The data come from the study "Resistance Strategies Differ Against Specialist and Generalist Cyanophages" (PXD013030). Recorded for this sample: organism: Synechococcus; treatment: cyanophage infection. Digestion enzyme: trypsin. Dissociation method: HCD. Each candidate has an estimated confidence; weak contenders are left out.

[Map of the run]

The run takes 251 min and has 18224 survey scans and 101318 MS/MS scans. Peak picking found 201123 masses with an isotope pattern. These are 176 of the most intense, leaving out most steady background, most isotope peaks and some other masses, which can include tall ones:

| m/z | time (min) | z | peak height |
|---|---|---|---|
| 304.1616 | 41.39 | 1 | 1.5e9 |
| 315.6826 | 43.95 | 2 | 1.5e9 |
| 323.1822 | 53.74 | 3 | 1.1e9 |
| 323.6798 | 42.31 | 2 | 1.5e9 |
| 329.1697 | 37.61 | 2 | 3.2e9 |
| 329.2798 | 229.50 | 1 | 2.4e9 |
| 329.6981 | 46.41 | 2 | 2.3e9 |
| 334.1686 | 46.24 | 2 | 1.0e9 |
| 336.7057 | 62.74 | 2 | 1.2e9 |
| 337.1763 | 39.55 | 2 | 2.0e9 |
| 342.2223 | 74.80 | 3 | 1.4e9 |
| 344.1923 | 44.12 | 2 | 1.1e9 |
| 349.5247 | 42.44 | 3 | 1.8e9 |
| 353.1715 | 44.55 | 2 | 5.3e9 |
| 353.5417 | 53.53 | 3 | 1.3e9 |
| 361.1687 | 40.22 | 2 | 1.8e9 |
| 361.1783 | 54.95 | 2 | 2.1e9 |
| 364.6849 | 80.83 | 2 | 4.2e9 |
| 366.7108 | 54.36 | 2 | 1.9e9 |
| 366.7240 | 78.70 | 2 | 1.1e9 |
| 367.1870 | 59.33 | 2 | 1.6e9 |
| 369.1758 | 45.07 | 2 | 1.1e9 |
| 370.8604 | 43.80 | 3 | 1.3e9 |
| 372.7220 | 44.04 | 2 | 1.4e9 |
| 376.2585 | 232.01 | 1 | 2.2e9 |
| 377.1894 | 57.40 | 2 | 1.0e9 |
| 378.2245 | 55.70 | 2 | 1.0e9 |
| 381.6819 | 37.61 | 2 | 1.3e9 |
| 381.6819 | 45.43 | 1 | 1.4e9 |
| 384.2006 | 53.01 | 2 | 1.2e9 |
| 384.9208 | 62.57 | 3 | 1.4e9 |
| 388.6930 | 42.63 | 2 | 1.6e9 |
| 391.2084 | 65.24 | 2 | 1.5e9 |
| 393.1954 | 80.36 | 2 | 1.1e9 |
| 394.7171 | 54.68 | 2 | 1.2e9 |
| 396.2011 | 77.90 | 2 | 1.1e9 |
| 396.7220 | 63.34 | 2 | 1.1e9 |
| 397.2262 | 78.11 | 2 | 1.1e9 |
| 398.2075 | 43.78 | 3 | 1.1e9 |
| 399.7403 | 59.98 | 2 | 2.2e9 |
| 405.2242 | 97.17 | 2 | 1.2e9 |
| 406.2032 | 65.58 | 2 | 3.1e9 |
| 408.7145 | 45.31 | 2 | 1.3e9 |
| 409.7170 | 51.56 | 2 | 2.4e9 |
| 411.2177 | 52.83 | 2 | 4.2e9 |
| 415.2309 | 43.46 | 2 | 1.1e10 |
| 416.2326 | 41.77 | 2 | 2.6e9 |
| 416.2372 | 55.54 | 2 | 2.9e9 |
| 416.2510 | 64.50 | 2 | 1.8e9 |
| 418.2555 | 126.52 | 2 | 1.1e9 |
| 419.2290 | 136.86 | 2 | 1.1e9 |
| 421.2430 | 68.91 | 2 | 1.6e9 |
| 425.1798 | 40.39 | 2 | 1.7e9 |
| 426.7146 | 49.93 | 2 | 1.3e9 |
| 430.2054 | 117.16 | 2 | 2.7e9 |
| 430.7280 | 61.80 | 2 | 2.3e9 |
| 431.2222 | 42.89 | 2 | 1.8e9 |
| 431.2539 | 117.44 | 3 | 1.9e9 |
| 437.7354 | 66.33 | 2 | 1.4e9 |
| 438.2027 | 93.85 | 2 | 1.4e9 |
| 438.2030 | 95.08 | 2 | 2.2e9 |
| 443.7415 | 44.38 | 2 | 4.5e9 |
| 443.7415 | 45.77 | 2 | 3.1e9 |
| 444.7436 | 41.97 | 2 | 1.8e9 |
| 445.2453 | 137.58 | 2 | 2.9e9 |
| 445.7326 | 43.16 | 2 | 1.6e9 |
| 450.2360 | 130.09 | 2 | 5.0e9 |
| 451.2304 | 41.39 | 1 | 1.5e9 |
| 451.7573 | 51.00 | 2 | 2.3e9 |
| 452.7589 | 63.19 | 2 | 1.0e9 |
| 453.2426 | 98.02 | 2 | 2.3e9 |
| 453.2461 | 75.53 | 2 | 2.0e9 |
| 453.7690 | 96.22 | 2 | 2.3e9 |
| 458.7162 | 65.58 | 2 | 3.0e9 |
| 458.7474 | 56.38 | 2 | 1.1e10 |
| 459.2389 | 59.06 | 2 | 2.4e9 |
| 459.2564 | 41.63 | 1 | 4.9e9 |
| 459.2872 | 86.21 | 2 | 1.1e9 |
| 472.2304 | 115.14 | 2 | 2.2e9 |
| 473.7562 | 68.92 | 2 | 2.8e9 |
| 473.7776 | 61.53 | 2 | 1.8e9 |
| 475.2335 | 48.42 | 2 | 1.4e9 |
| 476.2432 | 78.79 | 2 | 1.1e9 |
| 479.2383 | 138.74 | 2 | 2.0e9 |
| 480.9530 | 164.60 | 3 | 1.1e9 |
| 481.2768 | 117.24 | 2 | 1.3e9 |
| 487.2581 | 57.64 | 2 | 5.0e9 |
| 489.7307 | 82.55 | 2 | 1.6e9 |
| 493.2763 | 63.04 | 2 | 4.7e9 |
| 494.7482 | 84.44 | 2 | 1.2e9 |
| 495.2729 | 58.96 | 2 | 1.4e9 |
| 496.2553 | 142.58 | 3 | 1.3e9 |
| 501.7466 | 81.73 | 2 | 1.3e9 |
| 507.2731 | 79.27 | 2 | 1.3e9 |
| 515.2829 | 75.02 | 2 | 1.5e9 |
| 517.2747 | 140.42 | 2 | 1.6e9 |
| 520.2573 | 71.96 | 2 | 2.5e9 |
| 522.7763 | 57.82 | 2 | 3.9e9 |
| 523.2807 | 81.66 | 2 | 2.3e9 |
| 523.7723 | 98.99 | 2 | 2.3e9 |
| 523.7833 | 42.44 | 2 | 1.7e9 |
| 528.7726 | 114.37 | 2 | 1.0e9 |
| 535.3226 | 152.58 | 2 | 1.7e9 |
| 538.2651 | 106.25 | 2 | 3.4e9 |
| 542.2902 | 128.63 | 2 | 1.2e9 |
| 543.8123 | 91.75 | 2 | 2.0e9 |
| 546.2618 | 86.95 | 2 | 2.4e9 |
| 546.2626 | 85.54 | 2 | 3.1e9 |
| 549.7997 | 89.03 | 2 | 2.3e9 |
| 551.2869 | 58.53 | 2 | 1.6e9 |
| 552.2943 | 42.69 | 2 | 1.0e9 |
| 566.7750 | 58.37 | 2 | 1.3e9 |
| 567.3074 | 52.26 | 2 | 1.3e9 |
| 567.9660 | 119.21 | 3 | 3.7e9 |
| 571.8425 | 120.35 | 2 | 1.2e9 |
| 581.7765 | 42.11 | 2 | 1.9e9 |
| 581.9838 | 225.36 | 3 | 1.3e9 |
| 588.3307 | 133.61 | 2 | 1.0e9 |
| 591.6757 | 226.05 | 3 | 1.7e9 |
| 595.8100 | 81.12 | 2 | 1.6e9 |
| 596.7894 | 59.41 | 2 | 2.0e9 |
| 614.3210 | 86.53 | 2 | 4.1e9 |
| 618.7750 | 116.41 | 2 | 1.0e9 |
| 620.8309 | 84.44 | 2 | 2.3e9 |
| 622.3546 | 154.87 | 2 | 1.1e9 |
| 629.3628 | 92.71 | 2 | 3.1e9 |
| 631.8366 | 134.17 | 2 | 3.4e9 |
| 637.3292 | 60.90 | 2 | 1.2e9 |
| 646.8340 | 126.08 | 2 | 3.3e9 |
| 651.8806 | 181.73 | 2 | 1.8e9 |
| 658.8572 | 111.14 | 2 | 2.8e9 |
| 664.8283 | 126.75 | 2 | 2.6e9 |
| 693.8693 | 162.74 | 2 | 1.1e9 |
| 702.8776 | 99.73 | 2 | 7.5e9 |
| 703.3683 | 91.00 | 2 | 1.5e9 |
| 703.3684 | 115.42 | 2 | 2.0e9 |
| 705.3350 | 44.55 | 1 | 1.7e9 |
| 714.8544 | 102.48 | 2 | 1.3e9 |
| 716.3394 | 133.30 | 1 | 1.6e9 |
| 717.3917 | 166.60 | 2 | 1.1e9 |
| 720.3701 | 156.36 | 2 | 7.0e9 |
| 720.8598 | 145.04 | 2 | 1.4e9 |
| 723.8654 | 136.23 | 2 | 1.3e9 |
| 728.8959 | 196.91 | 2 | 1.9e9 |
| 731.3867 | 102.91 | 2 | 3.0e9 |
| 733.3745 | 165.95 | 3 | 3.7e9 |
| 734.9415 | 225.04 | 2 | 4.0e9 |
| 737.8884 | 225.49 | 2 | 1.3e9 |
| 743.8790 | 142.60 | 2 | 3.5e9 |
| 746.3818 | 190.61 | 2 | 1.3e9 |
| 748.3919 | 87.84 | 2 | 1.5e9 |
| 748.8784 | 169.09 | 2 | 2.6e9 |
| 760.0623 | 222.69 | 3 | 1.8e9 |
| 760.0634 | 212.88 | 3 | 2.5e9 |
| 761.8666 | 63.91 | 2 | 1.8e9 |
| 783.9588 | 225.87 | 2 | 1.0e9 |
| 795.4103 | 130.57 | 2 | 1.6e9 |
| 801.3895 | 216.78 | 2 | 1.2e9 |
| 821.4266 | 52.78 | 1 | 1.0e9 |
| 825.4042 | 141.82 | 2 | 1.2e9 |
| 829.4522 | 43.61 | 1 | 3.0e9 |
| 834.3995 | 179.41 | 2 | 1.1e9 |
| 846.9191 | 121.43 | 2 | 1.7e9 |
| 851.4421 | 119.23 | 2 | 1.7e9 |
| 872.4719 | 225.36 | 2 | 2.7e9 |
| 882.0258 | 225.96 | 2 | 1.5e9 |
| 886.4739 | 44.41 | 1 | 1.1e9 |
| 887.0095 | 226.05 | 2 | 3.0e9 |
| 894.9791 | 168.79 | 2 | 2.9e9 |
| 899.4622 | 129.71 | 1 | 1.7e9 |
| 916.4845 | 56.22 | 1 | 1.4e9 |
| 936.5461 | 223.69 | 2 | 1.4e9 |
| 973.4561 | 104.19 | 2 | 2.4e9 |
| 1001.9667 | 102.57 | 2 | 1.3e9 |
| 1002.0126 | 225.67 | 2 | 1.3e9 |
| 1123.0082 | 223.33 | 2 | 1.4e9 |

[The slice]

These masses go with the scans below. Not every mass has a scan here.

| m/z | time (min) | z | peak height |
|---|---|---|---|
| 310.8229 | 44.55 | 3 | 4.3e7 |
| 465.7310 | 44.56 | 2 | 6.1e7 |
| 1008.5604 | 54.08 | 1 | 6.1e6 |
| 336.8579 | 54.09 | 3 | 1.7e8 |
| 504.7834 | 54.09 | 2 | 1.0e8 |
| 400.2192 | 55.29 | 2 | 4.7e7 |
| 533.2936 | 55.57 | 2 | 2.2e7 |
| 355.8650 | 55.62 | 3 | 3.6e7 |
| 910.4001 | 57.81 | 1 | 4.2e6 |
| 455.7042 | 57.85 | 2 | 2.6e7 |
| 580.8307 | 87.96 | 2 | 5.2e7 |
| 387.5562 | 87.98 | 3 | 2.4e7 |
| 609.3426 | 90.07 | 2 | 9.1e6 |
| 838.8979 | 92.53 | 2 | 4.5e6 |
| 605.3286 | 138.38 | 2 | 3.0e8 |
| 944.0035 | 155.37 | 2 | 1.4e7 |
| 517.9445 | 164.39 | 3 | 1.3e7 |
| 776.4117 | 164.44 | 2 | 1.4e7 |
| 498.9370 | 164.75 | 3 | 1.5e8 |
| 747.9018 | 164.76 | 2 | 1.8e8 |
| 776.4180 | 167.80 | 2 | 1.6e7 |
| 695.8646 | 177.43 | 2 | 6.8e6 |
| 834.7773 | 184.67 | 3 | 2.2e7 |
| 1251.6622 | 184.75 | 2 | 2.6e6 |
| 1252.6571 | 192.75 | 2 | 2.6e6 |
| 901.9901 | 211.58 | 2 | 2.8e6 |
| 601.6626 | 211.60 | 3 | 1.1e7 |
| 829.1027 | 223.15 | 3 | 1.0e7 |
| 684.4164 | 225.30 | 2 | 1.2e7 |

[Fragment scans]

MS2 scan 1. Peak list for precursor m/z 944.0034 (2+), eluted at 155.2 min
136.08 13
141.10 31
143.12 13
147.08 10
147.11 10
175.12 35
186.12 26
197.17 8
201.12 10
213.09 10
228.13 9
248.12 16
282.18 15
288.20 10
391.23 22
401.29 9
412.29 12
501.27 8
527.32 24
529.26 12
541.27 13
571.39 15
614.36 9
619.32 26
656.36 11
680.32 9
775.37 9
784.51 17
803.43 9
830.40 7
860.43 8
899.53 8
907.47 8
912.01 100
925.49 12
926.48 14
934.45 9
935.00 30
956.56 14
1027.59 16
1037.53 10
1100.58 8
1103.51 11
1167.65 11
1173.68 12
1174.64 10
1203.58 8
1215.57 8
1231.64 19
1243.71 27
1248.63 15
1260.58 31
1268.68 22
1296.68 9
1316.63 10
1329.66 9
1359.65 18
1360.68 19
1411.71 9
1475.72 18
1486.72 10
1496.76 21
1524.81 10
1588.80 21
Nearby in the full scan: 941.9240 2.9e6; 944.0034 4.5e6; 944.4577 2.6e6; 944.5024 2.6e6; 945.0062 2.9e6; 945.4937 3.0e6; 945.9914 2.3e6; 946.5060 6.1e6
Sequence: [Carbamidomethyl]-KLLDEGM[Oxidation]AGDNVGLLLR
Reliability: 0.80
Other possibilities: K[Carbamidomethyl]LLDEGM[Oxidation]AGDNVGLLLR (confidence 0.05)
Too few site-determining ions to place the modification firmly.
Assigned peaks (best match): 175.12 y1 | 186.12 b1 | 282.18 b2-NH3 | 288.20 y2 | 401.29 y3 | 412.29 b3 | 527.32 b4 | 571.39 y5 | 656.36 b5 | 784.51 y7 | 860.43 b7 | 899.53 y8 | 912.01 p-CH4SO++ | 935.00 p-H2O++ | 956.56 y9 | 1027.59 y10 | 1103.51 b10 | 1167.65 y12-CH4SO | 1174.64 y11 | 1231.64 y12 | 1316.63 b12 | 1360.68 y13 | 1411.71 y14-CH4SO | 1475.72 y14 | 1486.72 b14 | 1588.80 y15

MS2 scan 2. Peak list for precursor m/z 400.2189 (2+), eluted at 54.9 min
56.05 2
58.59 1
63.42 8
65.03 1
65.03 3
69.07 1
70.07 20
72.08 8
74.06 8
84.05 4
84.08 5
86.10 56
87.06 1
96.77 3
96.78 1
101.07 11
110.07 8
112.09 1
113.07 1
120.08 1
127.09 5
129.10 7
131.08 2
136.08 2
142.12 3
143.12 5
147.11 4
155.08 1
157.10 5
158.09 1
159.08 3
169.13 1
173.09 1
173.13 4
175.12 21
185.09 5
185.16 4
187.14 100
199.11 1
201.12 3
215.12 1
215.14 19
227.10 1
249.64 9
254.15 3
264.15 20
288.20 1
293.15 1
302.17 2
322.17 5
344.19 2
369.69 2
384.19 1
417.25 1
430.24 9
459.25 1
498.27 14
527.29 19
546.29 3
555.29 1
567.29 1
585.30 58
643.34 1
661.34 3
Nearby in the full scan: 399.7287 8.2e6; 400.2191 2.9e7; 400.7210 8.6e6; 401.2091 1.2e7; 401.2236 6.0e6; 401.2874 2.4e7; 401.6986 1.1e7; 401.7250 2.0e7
Sequence: TISPPER
Reliability: 0.50
Assigned peaks: 70.07 immonium P | 74.06 a1 | 84.05 immonium E-H2O | 86.10 immonium L/I | 112.09 immonium R-NH3 | 157.10 internal-SP-CO | 158.09 y1-NH3 | 173.13 internal-IS-CO | 175.12 y1 | 185.09 internal-SP | 187.14 a2 | 199.11 internal-PE-CO | 201.12 internal-IS | 215.14 b2 | 227.10 internal-PE | 249.64 y4++ | 293.15 y5++ | 302.17 b3 | 384.19 y3-NH3 | 498.27 y4 | 567.29 y5-H2O | 585.30 y5

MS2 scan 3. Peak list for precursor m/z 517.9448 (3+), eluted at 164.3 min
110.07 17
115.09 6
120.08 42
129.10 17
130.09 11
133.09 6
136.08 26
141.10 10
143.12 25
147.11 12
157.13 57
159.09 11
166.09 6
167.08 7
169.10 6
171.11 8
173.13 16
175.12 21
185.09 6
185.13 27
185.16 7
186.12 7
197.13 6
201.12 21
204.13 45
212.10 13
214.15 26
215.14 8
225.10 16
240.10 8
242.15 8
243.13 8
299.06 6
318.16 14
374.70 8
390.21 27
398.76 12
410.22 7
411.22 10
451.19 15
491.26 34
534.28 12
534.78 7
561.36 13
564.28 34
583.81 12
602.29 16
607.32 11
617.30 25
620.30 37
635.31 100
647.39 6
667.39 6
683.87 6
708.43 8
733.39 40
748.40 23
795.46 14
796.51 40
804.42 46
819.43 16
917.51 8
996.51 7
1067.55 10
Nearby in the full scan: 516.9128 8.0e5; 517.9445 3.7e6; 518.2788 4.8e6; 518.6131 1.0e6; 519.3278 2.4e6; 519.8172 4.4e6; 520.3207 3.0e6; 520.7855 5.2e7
Sequence: no confident match

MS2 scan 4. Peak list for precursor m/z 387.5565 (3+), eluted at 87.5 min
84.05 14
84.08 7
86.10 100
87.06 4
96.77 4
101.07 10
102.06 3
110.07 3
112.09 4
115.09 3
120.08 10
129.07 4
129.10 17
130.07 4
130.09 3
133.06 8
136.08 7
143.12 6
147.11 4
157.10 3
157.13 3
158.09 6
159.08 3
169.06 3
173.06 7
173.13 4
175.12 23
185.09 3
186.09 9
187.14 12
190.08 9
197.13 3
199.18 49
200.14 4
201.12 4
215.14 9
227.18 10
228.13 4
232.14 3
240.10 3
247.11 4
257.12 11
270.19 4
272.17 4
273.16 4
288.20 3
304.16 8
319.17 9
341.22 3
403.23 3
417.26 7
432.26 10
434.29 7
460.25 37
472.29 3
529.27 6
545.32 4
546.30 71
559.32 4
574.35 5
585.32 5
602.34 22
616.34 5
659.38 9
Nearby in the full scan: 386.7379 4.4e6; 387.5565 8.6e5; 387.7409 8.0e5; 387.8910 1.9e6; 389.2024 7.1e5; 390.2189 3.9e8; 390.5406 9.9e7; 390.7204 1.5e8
Sequence: RIFQGVGVER
Reliability: 0.99
Assigned peaks: 84.05 immonium E-H2O | 86.10 immonium L/I | 101.07 immonium Q | 102.06 immonium E | 112.09 immonium R-NH3 | 120.08 immonium F | 158.09 y1-NH3 | 175.12 y1 | 270.19 b2 | 273.16 b4++ | 304.16 y2 | 403.23 y3 | 417.26 b3 | 460.25 y4 | 545.32 b4 | 559.32 y5 | 574.35 a5 | 585.32 b5-NH3 | 602.34 b5 | 616.34 y6

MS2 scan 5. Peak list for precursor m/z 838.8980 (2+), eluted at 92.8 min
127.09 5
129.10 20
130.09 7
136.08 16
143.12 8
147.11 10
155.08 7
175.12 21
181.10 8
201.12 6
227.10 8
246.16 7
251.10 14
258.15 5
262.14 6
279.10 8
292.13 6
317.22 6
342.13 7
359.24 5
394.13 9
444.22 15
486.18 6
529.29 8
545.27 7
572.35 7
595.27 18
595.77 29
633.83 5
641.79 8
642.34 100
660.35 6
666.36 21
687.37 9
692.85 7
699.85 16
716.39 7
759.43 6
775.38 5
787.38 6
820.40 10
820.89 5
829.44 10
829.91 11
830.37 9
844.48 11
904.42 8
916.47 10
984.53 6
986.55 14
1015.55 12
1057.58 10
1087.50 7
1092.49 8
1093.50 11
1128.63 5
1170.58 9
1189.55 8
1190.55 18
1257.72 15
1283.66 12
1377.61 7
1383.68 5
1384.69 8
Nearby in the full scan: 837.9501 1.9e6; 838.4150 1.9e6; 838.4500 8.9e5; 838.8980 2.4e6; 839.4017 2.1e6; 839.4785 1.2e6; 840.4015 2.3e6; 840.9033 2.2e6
Sequence: DYDPEANK[Carbamidomethyl]DNVLAR
Reliability: 0.70
Assigned peaks: 136.08 immonium Y | 175.12 y1 | 246.16 y2 | 251.10 a2 | 279.10 b2 | 342.13 internal-DPE | 359.24 y3 | 394.13 b3 | 529.29 y9++ | 572.35 y5 | 633.83 y11-NH3++ | 642.34 y11++ | 687.37 y6 | 699.85 y12++ | 986.55 y8 | 1057.58 y9 | 1283.66 y11

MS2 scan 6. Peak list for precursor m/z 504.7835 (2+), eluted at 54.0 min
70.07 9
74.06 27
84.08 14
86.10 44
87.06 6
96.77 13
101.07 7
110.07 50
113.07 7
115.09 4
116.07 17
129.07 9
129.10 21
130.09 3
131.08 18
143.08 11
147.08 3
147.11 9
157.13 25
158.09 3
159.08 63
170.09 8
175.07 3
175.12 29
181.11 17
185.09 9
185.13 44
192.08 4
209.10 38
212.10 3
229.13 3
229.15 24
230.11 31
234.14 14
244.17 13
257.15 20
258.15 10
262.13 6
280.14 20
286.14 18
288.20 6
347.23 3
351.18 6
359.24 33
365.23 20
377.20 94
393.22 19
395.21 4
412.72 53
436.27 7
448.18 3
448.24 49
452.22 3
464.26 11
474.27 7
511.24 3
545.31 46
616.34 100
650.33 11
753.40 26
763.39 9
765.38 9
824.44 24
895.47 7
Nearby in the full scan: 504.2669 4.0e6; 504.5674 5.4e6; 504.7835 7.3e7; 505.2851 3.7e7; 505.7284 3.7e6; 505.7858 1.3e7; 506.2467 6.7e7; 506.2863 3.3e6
Sequence: IAAHAADIAR
Reliability: 0.99
Assigned peaks: 86.10 immonium L/I | 110.07 immonium H | 115.09 internal-AA-CO | 143.08 internal-AA | 157.13 a2 | 158.09 y1-NH3 | 175.12 y1 | 181.11 internal-AH-CO | 185.13 b2 | 209.10 internal-AH | 229.13 y2-NH3 | 280.14 internal-AAH | 351.18 internal-AAHA | 359.24 y3 | 365.23 a4 | 377.20 y7++ | 393.22 b4 | 412.72 y8++ | 436.27 a5 | 448.24 y9++ | 464.26 b5 | 474.27 y4 | 545.31 y5 | 616.34 y6 | 650.33 b7 | 753.40 y7 | 824.44 y8 | 895.47 y9

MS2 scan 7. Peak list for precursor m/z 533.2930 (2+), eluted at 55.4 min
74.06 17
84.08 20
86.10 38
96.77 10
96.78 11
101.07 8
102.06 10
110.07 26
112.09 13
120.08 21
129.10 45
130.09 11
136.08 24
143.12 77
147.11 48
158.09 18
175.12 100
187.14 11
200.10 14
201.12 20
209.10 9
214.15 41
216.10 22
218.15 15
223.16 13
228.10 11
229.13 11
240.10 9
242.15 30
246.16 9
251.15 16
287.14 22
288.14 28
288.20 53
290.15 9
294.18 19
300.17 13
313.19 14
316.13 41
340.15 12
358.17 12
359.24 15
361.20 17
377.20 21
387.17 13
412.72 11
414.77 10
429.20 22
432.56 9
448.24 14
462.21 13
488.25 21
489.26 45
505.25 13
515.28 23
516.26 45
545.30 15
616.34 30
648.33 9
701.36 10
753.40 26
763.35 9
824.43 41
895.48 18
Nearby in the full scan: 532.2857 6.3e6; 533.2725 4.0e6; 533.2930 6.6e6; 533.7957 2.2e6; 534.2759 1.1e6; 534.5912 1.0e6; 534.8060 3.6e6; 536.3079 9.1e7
Against scan 6, this peptide measures about 57.02 Da heavier. The peaks in common include scan 6's y5, y6, y7, y7++, y8, y8++, y9 and y9++. Shifted by that mass: scan 6's b2 to 242.15.
Sequence: [Carbamidomethyl]-IAAHAADIAR
Reliability: 0.85
Assigned peaks: 86.10 immonium L/I | 110.07 immonium H | 112.09 immonium R-NH3 | 143.12 a1 | 158.09 y1-NH3 | 175.12 y1 | 209.10 internal-AH | 214.15 a2 | 229.13 y2-NH3 | 242.15 b2 | 246.16 y2 | 300.17 y6-NH3++ | 313.19 b3 | 359.24 y3 | 377.20 y7++ | 412.72 y8++ | 448.24 y9++ | 545.30 y5 | 616.34 y6 | 753.40 y7 | 824.43 y8 | 895.48 y9

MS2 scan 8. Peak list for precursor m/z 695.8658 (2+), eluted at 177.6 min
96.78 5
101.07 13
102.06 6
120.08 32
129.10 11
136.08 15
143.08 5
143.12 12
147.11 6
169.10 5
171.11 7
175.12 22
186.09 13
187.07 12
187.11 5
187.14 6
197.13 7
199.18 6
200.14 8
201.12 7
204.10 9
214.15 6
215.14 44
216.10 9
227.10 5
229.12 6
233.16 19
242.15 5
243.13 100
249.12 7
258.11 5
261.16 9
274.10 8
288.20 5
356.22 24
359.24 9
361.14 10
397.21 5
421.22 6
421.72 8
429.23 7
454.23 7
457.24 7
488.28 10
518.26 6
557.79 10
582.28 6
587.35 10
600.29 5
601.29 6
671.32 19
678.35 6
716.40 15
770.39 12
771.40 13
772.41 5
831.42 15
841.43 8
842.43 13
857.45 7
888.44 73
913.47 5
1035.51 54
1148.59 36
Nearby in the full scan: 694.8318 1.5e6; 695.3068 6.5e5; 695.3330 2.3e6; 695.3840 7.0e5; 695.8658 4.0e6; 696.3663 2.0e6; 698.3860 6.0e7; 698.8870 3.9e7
Sequence: IELFGDEVEAIR
Reliability: 0.99
Assigned peaks: 102.06 immonium E | 120.08 immonium F | 175.12 y1 | 201.12 internal-EV-CO | 215.14 a2 | 229.12 internal-EV | 233.16 internal-LF-CO | 243.13 b2 | 261.16 internal-LF | 288.20 y2 | 356.22 b3 | 359.24 y3 | 488.28 y4 | 518.26 y9++ | 587.35 y5 | 716.40 y6 | 831.42 y7 | 888.44 y8 | 1035.51 y9 | 1148.59 y10

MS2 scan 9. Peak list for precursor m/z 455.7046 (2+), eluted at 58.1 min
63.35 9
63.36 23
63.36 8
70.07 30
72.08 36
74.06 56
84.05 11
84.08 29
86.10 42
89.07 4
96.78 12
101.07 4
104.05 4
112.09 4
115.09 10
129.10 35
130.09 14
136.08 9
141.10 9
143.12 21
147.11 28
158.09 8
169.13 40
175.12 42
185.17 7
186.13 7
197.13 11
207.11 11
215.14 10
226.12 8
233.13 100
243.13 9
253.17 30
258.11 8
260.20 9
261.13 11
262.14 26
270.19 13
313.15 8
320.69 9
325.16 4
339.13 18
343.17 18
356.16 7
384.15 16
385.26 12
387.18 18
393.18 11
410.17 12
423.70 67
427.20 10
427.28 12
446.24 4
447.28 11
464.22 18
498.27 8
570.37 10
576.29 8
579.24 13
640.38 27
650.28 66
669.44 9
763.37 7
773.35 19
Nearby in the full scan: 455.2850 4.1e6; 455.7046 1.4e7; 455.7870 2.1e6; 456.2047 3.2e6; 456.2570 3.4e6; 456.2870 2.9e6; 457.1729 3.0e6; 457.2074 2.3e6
Sequence: M[Oxidation]IADAMDK
Reliability: 0.99
Assigned peaks: 84.08 immonium K-NH3 | 86.10 immonium L/I | 104.05 immonium M | 129.10 y1-H2O | 130.09 y1-NH3 | 147.11 y1 | 197.13 b2-CH4SO | 233.13 a2 | 258.11 internal-ADA | 261.13 b2 | 262.14 y2 | 393.18 y3 | 423.70 p-CH4SO++ | 464.22 y4 | 579.24 y5 | 650.28 y6 | 763.37 y7

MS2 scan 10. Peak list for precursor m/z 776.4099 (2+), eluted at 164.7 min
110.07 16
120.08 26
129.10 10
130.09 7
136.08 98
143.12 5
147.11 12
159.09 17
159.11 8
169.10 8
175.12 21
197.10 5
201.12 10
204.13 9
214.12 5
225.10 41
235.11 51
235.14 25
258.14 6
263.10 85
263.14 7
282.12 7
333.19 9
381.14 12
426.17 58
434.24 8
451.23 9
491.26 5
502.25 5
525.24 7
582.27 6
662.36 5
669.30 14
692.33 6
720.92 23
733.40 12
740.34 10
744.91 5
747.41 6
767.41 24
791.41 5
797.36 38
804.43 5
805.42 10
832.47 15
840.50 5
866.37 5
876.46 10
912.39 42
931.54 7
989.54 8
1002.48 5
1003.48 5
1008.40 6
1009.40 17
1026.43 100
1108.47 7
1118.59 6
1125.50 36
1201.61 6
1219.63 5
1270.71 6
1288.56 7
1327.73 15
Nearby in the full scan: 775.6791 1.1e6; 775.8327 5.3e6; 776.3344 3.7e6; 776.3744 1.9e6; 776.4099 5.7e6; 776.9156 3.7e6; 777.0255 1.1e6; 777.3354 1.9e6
Sequence: HSPE[Carbamidomethyl]LAIALETWK
Reliability: 0.70
Assigned peaks: 110.07 immonium H | 129.10 y1-H2O | 130.09 y1-NH3 | 147.11 y1 | 159.09 immonium W | 197.10 a2 | 225.10 b2 | 333.19 y2 | 434.24 y3 | 692.33 b6 | 747.41 y6 | 767.41 p-H2O++ | 805.42 b7 | 876.46 b8 | 989.54 b9 | 1118.59 b10 | 1201.61 b11-H2O | 1219.63 b11 | 1327.73 y11

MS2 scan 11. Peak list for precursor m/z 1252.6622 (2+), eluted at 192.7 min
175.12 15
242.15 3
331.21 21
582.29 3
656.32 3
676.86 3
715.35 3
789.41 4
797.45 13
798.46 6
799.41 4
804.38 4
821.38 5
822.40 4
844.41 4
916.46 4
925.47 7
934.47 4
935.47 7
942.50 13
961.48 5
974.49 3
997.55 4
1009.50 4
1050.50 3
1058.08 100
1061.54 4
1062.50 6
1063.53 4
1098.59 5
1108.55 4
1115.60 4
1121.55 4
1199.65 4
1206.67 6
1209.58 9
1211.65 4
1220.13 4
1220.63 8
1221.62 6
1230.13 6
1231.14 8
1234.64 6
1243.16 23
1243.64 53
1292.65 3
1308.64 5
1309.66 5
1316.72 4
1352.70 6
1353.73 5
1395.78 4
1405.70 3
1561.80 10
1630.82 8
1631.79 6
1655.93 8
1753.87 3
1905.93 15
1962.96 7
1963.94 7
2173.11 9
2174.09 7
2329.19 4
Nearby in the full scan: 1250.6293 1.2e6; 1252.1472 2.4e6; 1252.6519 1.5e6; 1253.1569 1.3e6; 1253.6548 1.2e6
Sequence: C[Carbamidomethyl]LN[Deamidated]GLRETYLALGVPGASVAEGVR selected as M+1
Reliability: 0.85
Assigned peaks: 175.12 y1 | 242.15 internal-ALG | 331.21 y3 | 715.35 b6 | 844.41 b7 | 925.47 y10-NH3 | 942.50 y10 | 1058.08 y21++ | 1098.59 y12 | 1115.60 y22++ | 1211.65 y13 | 1221.62 b10 | 1243.16 p-H2O++ | 1243.64 p-NH3++ | 1292.65 b11 | 1395.78 y15 | 1405.70 b12 | 1561.80 b14 | 2173.11 b21 | 2329.19 b23

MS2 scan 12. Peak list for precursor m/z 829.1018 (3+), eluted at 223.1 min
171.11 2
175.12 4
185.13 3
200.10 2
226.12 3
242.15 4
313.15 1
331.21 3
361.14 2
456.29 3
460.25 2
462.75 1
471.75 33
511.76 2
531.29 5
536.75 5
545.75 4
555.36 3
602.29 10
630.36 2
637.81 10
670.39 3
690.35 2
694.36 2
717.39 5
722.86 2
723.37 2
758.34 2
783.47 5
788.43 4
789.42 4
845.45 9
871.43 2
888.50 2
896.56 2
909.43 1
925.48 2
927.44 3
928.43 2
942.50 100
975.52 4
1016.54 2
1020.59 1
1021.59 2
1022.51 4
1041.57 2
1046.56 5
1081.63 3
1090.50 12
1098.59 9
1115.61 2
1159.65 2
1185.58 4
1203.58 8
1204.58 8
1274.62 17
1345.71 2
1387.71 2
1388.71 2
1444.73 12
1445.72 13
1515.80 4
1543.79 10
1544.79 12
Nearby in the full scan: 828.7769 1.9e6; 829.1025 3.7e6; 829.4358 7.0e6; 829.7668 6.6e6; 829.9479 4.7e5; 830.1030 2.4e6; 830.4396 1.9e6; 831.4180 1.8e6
Sequence: C[Carbamidomethyl]LN[Ammonia-loss]GLRETYLALGVPGASVAEGVR
Reliability: 0.65
Assigned peaks: 171.11 internal-GL | 175.12 y1 | 185.13 internal-LA | 226.12 internal-PGA | 242.15 internal-ALG | 313.15 internal-PGAS | 331.21 y3 | 460.25 y4 | 462.75 y10-H2O++ | 471.75 y10++ | 531.29 y5 | 536.75 b9-H2O++ | 545.75 b9++ | 602.29 b10++ | 630.36 y6 | 637.81 b11++ | 694.36 b12++ | 717.39 y7 | 722.86 b13++ | 723.37 b13++ isotope | 788.43 y8 | 845.45 y9 | 909.43 b8-H2O | 925.48 y10-NH3 | 927.44 b8 | 942.50 y10 | 1041.57 y11 | 1090.50 b9 | 1098.59 y12 | 1185.58 b10-H2O | 1203.58 b10 | 1204.58 b10 isotope | 1274.62 b11 | 1387.71 b12 | 1388.71 b12 isotope | 1444.73 b13 | 1445.72 b13 isotope | 1515.80 a14 | 1543.79 b14 | 1544.79 b14 isotope

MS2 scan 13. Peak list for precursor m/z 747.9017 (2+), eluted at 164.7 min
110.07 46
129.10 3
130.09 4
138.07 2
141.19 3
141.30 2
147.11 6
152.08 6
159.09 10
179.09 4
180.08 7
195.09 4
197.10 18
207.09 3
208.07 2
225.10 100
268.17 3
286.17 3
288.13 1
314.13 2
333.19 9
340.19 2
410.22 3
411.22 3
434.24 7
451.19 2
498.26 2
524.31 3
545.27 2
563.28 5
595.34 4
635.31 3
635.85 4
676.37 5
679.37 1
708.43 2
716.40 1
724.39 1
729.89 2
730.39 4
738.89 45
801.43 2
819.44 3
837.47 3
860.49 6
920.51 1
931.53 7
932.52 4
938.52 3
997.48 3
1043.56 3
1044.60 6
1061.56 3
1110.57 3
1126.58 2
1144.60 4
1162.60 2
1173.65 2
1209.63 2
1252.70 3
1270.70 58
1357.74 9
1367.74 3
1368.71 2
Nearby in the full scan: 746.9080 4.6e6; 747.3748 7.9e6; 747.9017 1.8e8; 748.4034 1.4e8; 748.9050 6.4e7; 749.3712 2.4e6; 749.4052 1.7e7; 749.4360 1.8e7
Sequence: HSPELAIALETWK
Reliability: 0.99
Assigned peaks: 110.07 immonium H | 129.10 y1-H2O | 130.09 y1-NH3 | 147.11 y1 | 159.09 immonium W | 197.10 a2 | 207.09 b2-H2O | 225.10 b2 | 288.13 internal-TW | 314.13 internal-SPE | 333.19 y2 | 340.19 internal-PEL | 410.22 b8++ | 411.22 internal-PELA | 434.24 y3 | 451.19 b4 | 524.31 internal-PELAI | 545.27 y4-H2O | 563.28 y4 | 595.34 internal-PELAIA | 635.31 b6 | 635.85 y11++ | 676.37 y5 | 679.37 y12++ | 730.39 b7-H2O | 738.89 p-H2O++ | 801.43 b8-H2O | 819.44 b8 | 860.49 y7 | 931.53 y8 | 932.52 b9 | 1043.56 b10-H2O | 1044.60 y9 | 1061.56 b10 | 1144.60 b11-H2O | 1162.60 b11 | 1173.65 y10 | 1252.70 y11-H2O | 1270.70 y11 | 1357.74 y12

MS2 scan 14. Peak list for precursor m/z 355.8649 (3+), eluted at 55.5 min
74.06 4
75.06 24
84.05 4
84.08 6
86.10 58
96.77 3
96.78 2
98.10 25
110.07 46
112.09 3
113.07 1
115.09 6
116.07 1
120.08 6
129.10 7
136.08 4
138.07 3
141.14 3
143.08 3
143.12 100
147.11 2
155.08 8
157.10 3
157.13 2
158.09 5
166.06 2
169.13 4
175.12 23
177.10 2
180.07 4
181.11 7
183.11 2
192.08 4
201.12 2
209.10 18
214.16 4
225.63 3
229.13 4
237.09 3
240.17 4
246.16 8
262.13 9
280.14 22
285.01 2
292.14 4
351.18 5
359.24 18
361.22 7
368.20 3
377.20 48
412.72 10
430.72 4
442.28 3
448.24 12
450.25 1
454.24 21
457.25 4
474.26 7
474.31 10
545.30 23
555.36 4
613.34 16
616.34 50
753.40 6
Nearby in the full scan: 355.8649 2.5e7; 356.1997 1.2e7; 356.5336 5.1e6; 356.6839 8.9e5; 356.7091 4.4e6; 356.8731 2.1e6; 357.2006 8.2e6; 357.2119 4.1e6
The same neutral mass as scan 7, in a different charge state and at about the same time. The peaks in common include scan 7's y2, y3, y5, y6, y7, y7++, y8++ and y9++.
Sequence: [Carbamidomethyl]-IAAHAADIAR
Reliability: 0.85
Assigned peaks: 86.10 immonium L/I | 110.07 immonium H | 112.09 immonium R-NH3 | 115.09 internal-AA-CO | 143.08 internal-AA | 143.12 a1 | 158.09 y1-NH3 | 175.12 y1 | 181.11 internal-AH-CO | 209.10 internal-AH | 214.16 a2 | 225.63 b4++ | 229.13 y2-NH3 | 246.16 y2 | 280.14 internal-AAH | 351.18 internal-AAHA | 359.24 y3 | 368.20 y7-H2O++ | 377.20 y7++ | 412.72 y8++ | 448.24 y9++ | 450.25 b4 | 545.30 y5 | 616.34 y6 | 753.40 y7

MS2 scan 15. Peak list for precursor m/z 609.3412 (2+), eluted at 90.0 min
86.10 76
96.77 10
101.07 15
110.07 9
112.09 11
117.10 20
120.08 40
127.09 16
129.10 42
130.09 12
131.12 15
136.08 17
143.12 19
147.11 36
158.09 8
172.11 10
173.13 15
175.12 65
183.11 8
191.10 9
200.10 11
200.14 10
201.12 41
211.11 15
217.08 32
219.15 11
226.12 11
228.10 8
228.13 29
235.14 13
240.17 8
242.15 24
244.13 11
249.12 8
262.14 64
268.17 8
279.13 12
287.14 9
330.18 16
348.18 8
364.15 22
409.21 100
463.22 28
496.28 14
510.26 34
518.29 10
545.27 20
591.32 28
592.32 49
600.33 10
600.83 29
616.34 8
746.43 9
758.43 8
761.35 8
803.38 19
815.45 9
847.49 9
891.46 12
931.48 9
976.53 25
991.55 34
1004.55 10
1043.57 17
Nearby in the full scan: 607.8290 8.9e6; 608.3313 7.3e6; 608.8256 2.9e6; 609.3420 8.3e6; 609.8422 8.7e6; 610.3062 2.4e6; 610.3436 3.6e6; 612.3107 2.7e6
Sequence: [Carbamidomethyl]-RIFQGVGVER
Reliability: 0.80
Assigned peaks: 86.10 immonium L/I | 101.07 immonium Q | 112.09 immonium R-NH3 | 120.08 immonium F | 158.09 y1-NH3 | 175.12 y1 | 287.14 y2-NH3 | 330.18 b5++ | 600.33 p-H2O++ | 600.83 p-NH3++ | 616.34 y6 | 758.43 b6 | 815.45 b7 | 891.46 y8 | 1004.55 y9 | 1043.57 b9

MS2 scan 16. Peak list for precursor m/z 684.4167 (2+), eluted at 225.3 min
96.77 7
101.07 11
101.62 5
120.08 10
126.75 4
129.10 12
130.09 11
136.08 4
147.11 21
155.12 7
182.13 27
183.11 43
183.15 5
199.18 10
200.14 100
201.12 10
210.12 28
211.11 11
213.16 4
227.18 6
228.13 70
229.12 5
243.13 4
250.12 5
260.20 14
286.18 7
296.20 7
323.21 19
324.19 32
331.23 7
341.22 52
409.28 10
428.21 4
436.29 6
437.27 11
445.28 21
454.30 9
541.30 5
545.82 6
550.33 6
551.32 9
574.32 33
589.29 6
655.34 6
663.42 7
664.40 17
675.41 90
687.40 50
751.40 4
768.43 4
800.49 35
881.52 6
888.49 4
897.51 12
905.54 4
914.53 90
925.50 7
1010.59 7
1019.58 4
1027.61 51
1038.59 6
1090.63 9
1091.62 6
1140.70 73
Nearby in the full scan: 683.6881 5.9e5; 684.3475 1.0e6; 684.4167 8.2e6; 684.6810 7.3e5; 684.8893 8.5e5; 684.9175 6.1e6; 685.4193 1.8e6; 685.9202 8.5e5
Sequence: QVLLNLLENALK
Reliability: 0.99
Assigned peaks: 101.07 a1 | 129.10 y1-H2O | 130.09 y1-NH3 | 147.11 y1 | 199.18 internal-LL-CO | 200.14 a2 | 210.12 b2-H2O | 211.11 b2-NH3 | 213.16 internal-VL | 227.18 internal-LL | 228.13 b2 | 243.13 internal-LE | 260.20 y2 | 323.21 b3-H2O | 324.19 b3-NH3 | 331.23 y3 | 341.22 b3 | 428.21 internal-LENA | 436.29 b4-H2O | 437.27 b4-NH3 | 445.28 y4 | 454.30 b4 | 550.33 b5-H2O | 551.32 b5-NH3 | 574.32 y5 | 663.42 b6-H2O | 664.40 b6-NH3 | 675.41 p-H2O++ | 687.40 y6 | 800.49 y7 | 897.51 y8-NH3 | 905.54 b8-H2O | 914.53 y8 | 1010.59 y9-NH3 | 1019.58 b9-H2O | 1027.61 y9 | 1090.63 b10-H2O | 1091.62 b10-NH3 | 1140.70 y10

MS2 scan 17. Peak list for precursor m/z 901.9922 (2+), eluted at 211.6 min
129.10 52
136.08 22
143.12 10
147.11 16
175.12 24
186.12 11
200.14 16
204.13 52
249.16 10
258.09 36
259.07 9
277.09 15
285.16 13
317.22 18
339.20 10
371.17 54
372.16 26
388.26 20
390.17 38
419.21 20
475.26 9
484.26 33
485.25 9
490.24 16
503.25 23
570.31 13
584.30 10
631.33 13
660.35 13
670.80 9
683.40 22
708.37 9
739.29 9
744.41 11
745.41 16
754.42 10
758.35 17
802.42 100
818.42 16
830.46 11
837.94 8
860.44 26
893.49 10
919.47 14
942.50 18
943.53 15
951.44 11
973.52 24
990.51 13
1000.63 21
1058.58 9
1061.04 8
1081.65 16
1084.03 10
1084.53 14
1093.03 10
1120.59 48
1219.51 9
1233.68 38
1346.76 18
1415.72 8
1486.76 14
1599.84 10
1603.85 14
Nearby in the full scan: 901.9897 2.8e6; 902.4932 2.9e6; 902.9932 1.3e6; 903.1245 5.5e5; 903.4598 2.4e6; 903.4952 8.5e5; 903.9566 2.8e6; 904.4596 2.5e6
Sequence: KAPC[Carbamidomethyl]IIFIDELDAIGK
Reliability: 0.99
Assigned peaks: 129.10 y1-H2O | 147.11 y1 | 186.12 y2-H2O | 200.14 b2 | 204.13 y2 | 258.09 internal-PC[Carbamidomethyl] | 317.22 y3 | 371.17 internal-PC[Carbamidomethyl]I | 388.26 y4 | 484.26 internal-PC[Carbamidomethyl]II | 570.31 b5 | 631.33 internal-PC[Carbamidomethyl]IIF | 708.37 b12++ | 744.41 internal-PC[Carbamidomethyl]IIFI | 745.41 y7 | 802.42 y14++ | 830.46 b7 | 837.94 y15++ | 860.44 y8 | 943.53 b8 | 973.52 y9 | 1058.58 b9 | 1120.59 y10 | 1233.68 y11 | 1346.76 y12 | 1415.72 b12 | 1486.76 b13 | 1599.84 b14 | 1603.85 y14

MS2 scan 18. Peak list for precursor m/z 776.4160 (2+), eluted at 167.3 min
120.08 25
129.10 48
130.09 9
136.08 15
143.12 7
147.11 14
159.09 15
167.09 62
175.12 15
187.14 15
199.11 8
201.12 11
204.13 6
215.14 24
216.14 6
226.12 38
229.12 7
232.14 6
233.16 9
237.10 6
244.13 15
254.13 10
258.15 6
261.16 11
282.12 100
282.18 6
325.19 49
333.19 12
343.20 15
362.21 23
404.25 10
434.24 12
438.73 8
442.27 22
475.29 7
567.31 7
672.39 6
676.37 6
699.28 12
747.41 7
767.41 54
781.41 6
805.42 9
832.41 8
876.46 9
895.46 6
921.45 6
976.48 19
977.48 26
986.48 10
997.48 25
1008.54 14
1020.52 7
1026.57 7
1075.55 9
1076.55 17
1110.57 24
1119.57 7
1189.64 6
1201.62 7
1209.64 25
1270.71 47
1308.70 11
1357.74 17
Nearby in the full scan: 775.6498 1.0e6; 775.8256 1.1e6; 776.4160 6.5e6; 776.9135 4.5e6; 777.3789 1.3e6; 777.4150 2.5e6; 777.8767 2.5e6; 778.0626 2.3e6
Relative to scan 13, the neutral mass is about 57.03 Da heavier. The peaks in common include scan 13's y1, y2, y3, y5, y11 and y12. Shifted by that mass, divided by the ion's charge: scan 13's b2 to 282.12, b8 to 876.46, b8++ to 438.73.
Sequence: H[Carbamidomethyl]SPELAIALETWK
Reliability: 0.55
Other possibilities: [Carbamidomethyl]-HSPELAIALETWK (confidence 0.35)
Too few site-determining ions to place the modification firmly.
Assigned peaks (best match): 129.10 y1-H2O | 130.09 y1-NH3 | 147.11 y1 | 159.09 immonium W | 167.09 a1 | 254.13 a2 | 282.12 b2 | 333.19 y2 | 434.24 y3 | 438.73 b8++ | 676.37 y5 | 767.41 p-H2O++ | 805.42 b7 | 876.46 b8 | 1201.62 b11-H2O | 1270.71 y11 | 1357.74 y12

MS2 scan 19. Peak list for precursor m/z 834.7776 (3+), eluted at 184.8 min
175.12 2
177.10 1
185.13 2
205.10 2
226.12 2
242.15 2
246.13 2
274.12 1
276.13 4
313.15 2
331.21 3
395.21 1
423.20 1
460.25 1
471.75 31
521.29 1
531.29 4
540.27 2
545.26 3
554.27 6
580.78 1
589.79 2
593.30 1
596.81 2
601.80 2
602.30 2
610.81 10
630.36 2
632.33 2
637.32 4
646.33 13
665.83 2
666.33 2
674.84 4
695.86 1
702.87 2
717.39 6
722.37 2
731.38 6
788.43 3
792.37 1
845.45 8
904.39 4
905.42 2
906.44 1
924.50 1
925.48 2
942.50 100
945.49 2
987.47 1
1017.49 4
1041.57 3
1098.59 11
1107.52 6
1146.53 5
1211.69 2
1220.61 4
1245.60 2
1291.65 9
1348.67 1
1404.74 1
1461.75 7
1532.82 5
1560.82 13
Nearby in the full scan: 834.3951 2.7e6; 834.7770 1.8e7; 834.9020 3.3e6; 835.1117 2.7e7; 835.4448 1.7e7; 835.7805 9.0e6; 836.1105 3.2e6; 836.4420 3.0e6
Sequence: C[Carbamidomethyl]LNGLRETYLALGVPGASVAEGVR
Reliability: 0.99
Assigned peaks: 175.12 y1 | 185.13 internal-LA | 226.12 internal-PGA | 242.15 internal-ALG | 246.13 a2 | 274.12 b2 | 313.15 internal-PGAS | 331.21 y3 | 460.25 y4 | 471.75 y10++ | 521.29 y11++ | 531.29 y5 | 545.26 b9-H2O++ | 554.27 b9++ | 601.80 b10-H2O++ | 602.30 b10-NH3++ | 610.81 b10++ | 630.36 y6 | 637.32 b11-H2O++ | 646.33 b11++ | 702.87 b12++ | 717.39 y7 | 722.37 b13-H2O++ | 731.38 b13++ | 788.43 y8 | 845.45 y9 | 924.50 y10-H2O | 925.48 y10-NH3 | 942.50 y10 | 1041.57 y11 | 1098.59 y12 | 1107.52 b9 | 1220.61 b10 | 1291.65 b11 | 1404.74 b12 | 1461.75 b13 | 1532.82 a14 | 1560.82 b14

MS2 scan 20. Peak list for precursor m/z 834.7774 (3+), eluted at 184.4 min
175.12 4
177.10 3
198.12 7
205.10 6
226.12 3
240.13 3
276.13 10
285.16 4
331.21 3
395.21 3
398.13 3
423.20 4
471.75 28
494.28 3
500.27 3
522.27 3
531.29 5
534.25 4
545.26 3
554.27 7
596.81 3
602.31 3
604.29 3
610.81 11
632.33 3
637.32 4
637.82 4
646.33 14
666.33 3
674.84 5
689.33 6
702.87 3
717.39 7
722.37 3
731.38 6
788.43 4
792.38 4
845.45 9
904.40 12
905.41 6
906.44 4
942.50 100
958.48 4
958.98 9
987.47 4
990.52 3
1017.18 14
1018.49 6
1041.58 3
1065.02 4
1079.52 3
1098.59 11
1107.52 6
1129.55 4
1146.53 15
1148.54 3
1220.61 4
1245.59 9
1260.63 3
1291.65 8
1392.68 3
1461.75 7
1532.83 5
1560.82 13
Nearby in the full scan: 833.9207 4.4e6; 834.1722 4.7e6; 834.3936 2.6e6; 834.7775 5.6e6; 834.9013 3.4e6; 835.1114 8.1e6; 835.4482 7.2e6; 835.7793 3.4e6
Same precursor as scan 19 and at about the same time. Shared peaks include that scan's y3, y5, y7, y8, y9, y10, y10++ and y12.
Sequence: C[Carbamidomethyl]LNGLRETYLALGVPGASVAEGVR
Reliability: 0.99
Assigned peaks: 175.12 y1 | 226.12 internal-PGA | 285.16 internal-LNG | 331.21 y3 | 471.75 y10++ | 531.29 y5 | 545.26 b9-H2O++ | 554.27 b9++ | 610.81 b10++ | 637.32 b11-H2O++ | 637.82 b11-NH3++ | 646.33 b11++ | 702.87 b12++ | 717.39 y7 | 722.37 b13-H2O++ | 731.38 b13++ | 788.43 y8 | 845.45 y9 | 942.50 y10 | 1098.59 y12 | 1107.52 b9 | 1220.61 b10 | 1291.65 b11 | 1461.75 b13 | 1532.83 a14 | 1560.82 b14

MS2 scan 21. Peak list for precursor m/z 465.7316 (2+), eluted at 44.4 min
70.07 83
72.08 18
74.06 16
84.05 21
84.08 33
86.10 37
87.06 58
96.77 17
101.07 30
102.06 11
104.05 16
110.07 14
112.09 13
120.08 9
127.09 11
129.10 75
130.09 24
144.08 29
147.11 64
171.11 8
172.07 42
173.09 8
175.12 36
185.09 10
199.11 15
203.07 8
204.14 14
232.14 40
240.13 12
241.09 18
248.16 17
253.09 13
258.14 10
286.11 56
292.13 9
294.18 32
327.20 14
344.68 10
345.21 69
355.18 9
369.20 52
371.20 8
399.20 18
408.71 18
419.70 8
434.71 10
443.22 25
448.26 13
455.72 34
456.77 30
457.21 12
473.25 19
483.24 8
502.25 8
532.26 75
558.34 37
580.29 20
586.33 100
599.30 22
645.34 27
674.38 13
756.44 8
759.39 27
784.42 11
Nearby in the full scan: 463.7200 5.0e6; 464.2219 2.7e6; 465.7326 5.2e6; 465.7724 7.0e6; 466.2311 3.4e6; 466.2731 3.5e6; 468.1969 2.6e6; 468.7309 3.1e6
Sequence: [Carbamidomethyl]-GGNLYHGR
Reliability: 0.85
Other possibilities: [Carbamidomethyl]-GGNIYHGR (confidence 0.05)
I/L variants: identical fragment masses.
Assigned peaks (best match): 86.10 immonium L/I | 87.06 a1 | 110.07 immonium H | 112.09 immonium R-NH3 | 144.08 a2 | 172.07 b2 | 175.12 y1 | 232.14 y2 | 286.11 b3 | 369.20 y3 | 371.20 a4 | 399.20 b4 | 408.71 y7++ | 457.21 p-NH3++ | 532.26 y4 | 645.34 y5 | 759.39 y6

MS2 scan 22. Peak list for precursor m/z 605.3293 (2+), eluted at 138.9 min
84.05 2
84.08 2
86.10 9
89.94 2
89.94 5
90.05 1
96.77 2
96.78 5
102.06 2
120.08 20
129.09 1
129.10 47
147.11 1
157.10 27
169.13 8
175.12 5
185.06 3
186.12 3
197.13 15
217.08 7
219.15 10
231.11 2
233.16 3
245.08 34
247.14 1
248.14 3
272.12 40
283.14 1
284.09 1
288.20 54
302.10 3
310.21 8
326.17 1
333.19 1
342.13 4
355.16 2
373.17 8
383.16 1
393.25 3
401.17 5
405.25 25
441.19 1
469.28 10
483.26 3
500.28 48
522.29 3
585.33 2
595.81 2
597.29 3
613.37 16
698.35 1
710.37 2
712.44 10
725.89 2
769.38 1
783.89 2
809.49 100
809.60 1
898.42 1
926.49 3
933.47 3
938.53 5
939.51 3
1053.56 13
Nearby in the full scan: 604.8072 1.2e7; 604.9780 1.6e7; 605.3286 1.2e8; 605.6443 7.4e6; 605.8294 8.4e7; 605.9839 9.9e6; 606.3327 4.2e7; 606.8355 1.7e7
Sequence: no peptide assigned

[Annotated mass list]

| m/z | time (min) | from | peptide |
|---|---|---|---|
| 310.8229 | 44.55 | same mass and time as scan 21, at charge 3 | [Carbamidomethyl]-GGNLYHGR |
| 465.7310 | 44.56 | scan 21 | [Carbamidomethyl]-GGNLYHGR |
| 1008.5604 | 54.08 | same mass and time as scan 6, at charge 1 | IAAHAADIAR |
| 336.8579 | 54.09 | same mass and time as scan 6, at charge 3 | IAAHAADIAR |
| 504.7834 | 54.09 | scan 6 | IAAHAADIAR |
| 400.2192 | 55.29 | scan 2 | TISPPER (uncertain) |
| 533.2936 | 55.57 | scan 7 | [Carbamidomethyl]-IAAHAADIAR |
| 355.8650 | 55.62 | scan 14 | [Carbamidomethyl]-IAAHAADIAR |
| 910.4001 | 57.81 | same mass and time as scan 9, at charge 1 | M[Oxidation]IADAMDK |
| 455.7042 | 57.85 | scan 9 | M[Oxidation]IADAMDK |
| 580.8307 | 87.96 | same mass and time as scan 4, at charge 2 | RIFQGVGVER |
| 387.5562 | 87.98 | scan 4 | RIFQGVGVER |
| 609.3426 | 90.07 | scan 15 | [Carbamidomethyl]-RIFQGVGVER (uncertain) |
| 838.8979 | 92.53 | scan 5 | DYDPEANK[Carbamidomethyl]DNVLAR (uncertain) |
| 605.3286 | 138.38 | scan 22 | unknown |
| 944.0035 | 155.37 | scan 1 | [Carbamidomethyl]-KLLDEGM[Oxidation]AGDNVGLLLR (site uncertain) |
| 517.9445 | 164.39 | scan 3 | unknown |
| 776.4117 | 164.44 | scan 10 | HSPE[Carbamidomethyl]LAIALETWK (uncertain) |
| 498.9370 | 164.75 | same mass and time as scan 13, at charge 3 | HSPELAIALETWK |
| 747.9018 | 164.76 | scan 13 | HSPELAIALETWK |
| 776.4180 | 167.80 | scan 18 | H[Carbamidomethyl]SPELAIALETWK (site uncertain) |
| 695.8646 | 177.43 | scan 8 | IELFGDEVEAIR |
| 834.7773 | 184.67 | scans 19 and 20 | C[Carbamidomethyl]LNGLRETYLALGVPGASVAEGVR |
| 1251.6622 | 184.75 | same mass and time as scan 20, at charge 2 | C[Carbamidomethyl]LNGLRETYLALGVPGASVAEGVR |
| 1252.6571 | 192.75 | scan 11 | C[Carbamidomethyl]LN[Deamidated]GLRETYLALGVPGASVAEGVR selected as M+1 |
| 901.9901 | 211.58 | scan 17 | KAPC[Carbamidomethyl]IIFIDELDAIGK |
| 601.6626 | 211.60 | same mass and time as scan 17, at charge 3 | KAPC[Carbamidomethyl]IIFIDELDAIGK |
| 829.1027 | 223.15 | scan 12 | C[Carbamidomethyl]LN[Ammonia-loss]GLRETYLALGVPGASVAEGVR (uncertain) |
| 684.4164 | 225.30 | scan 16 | QVLLNLLENALK |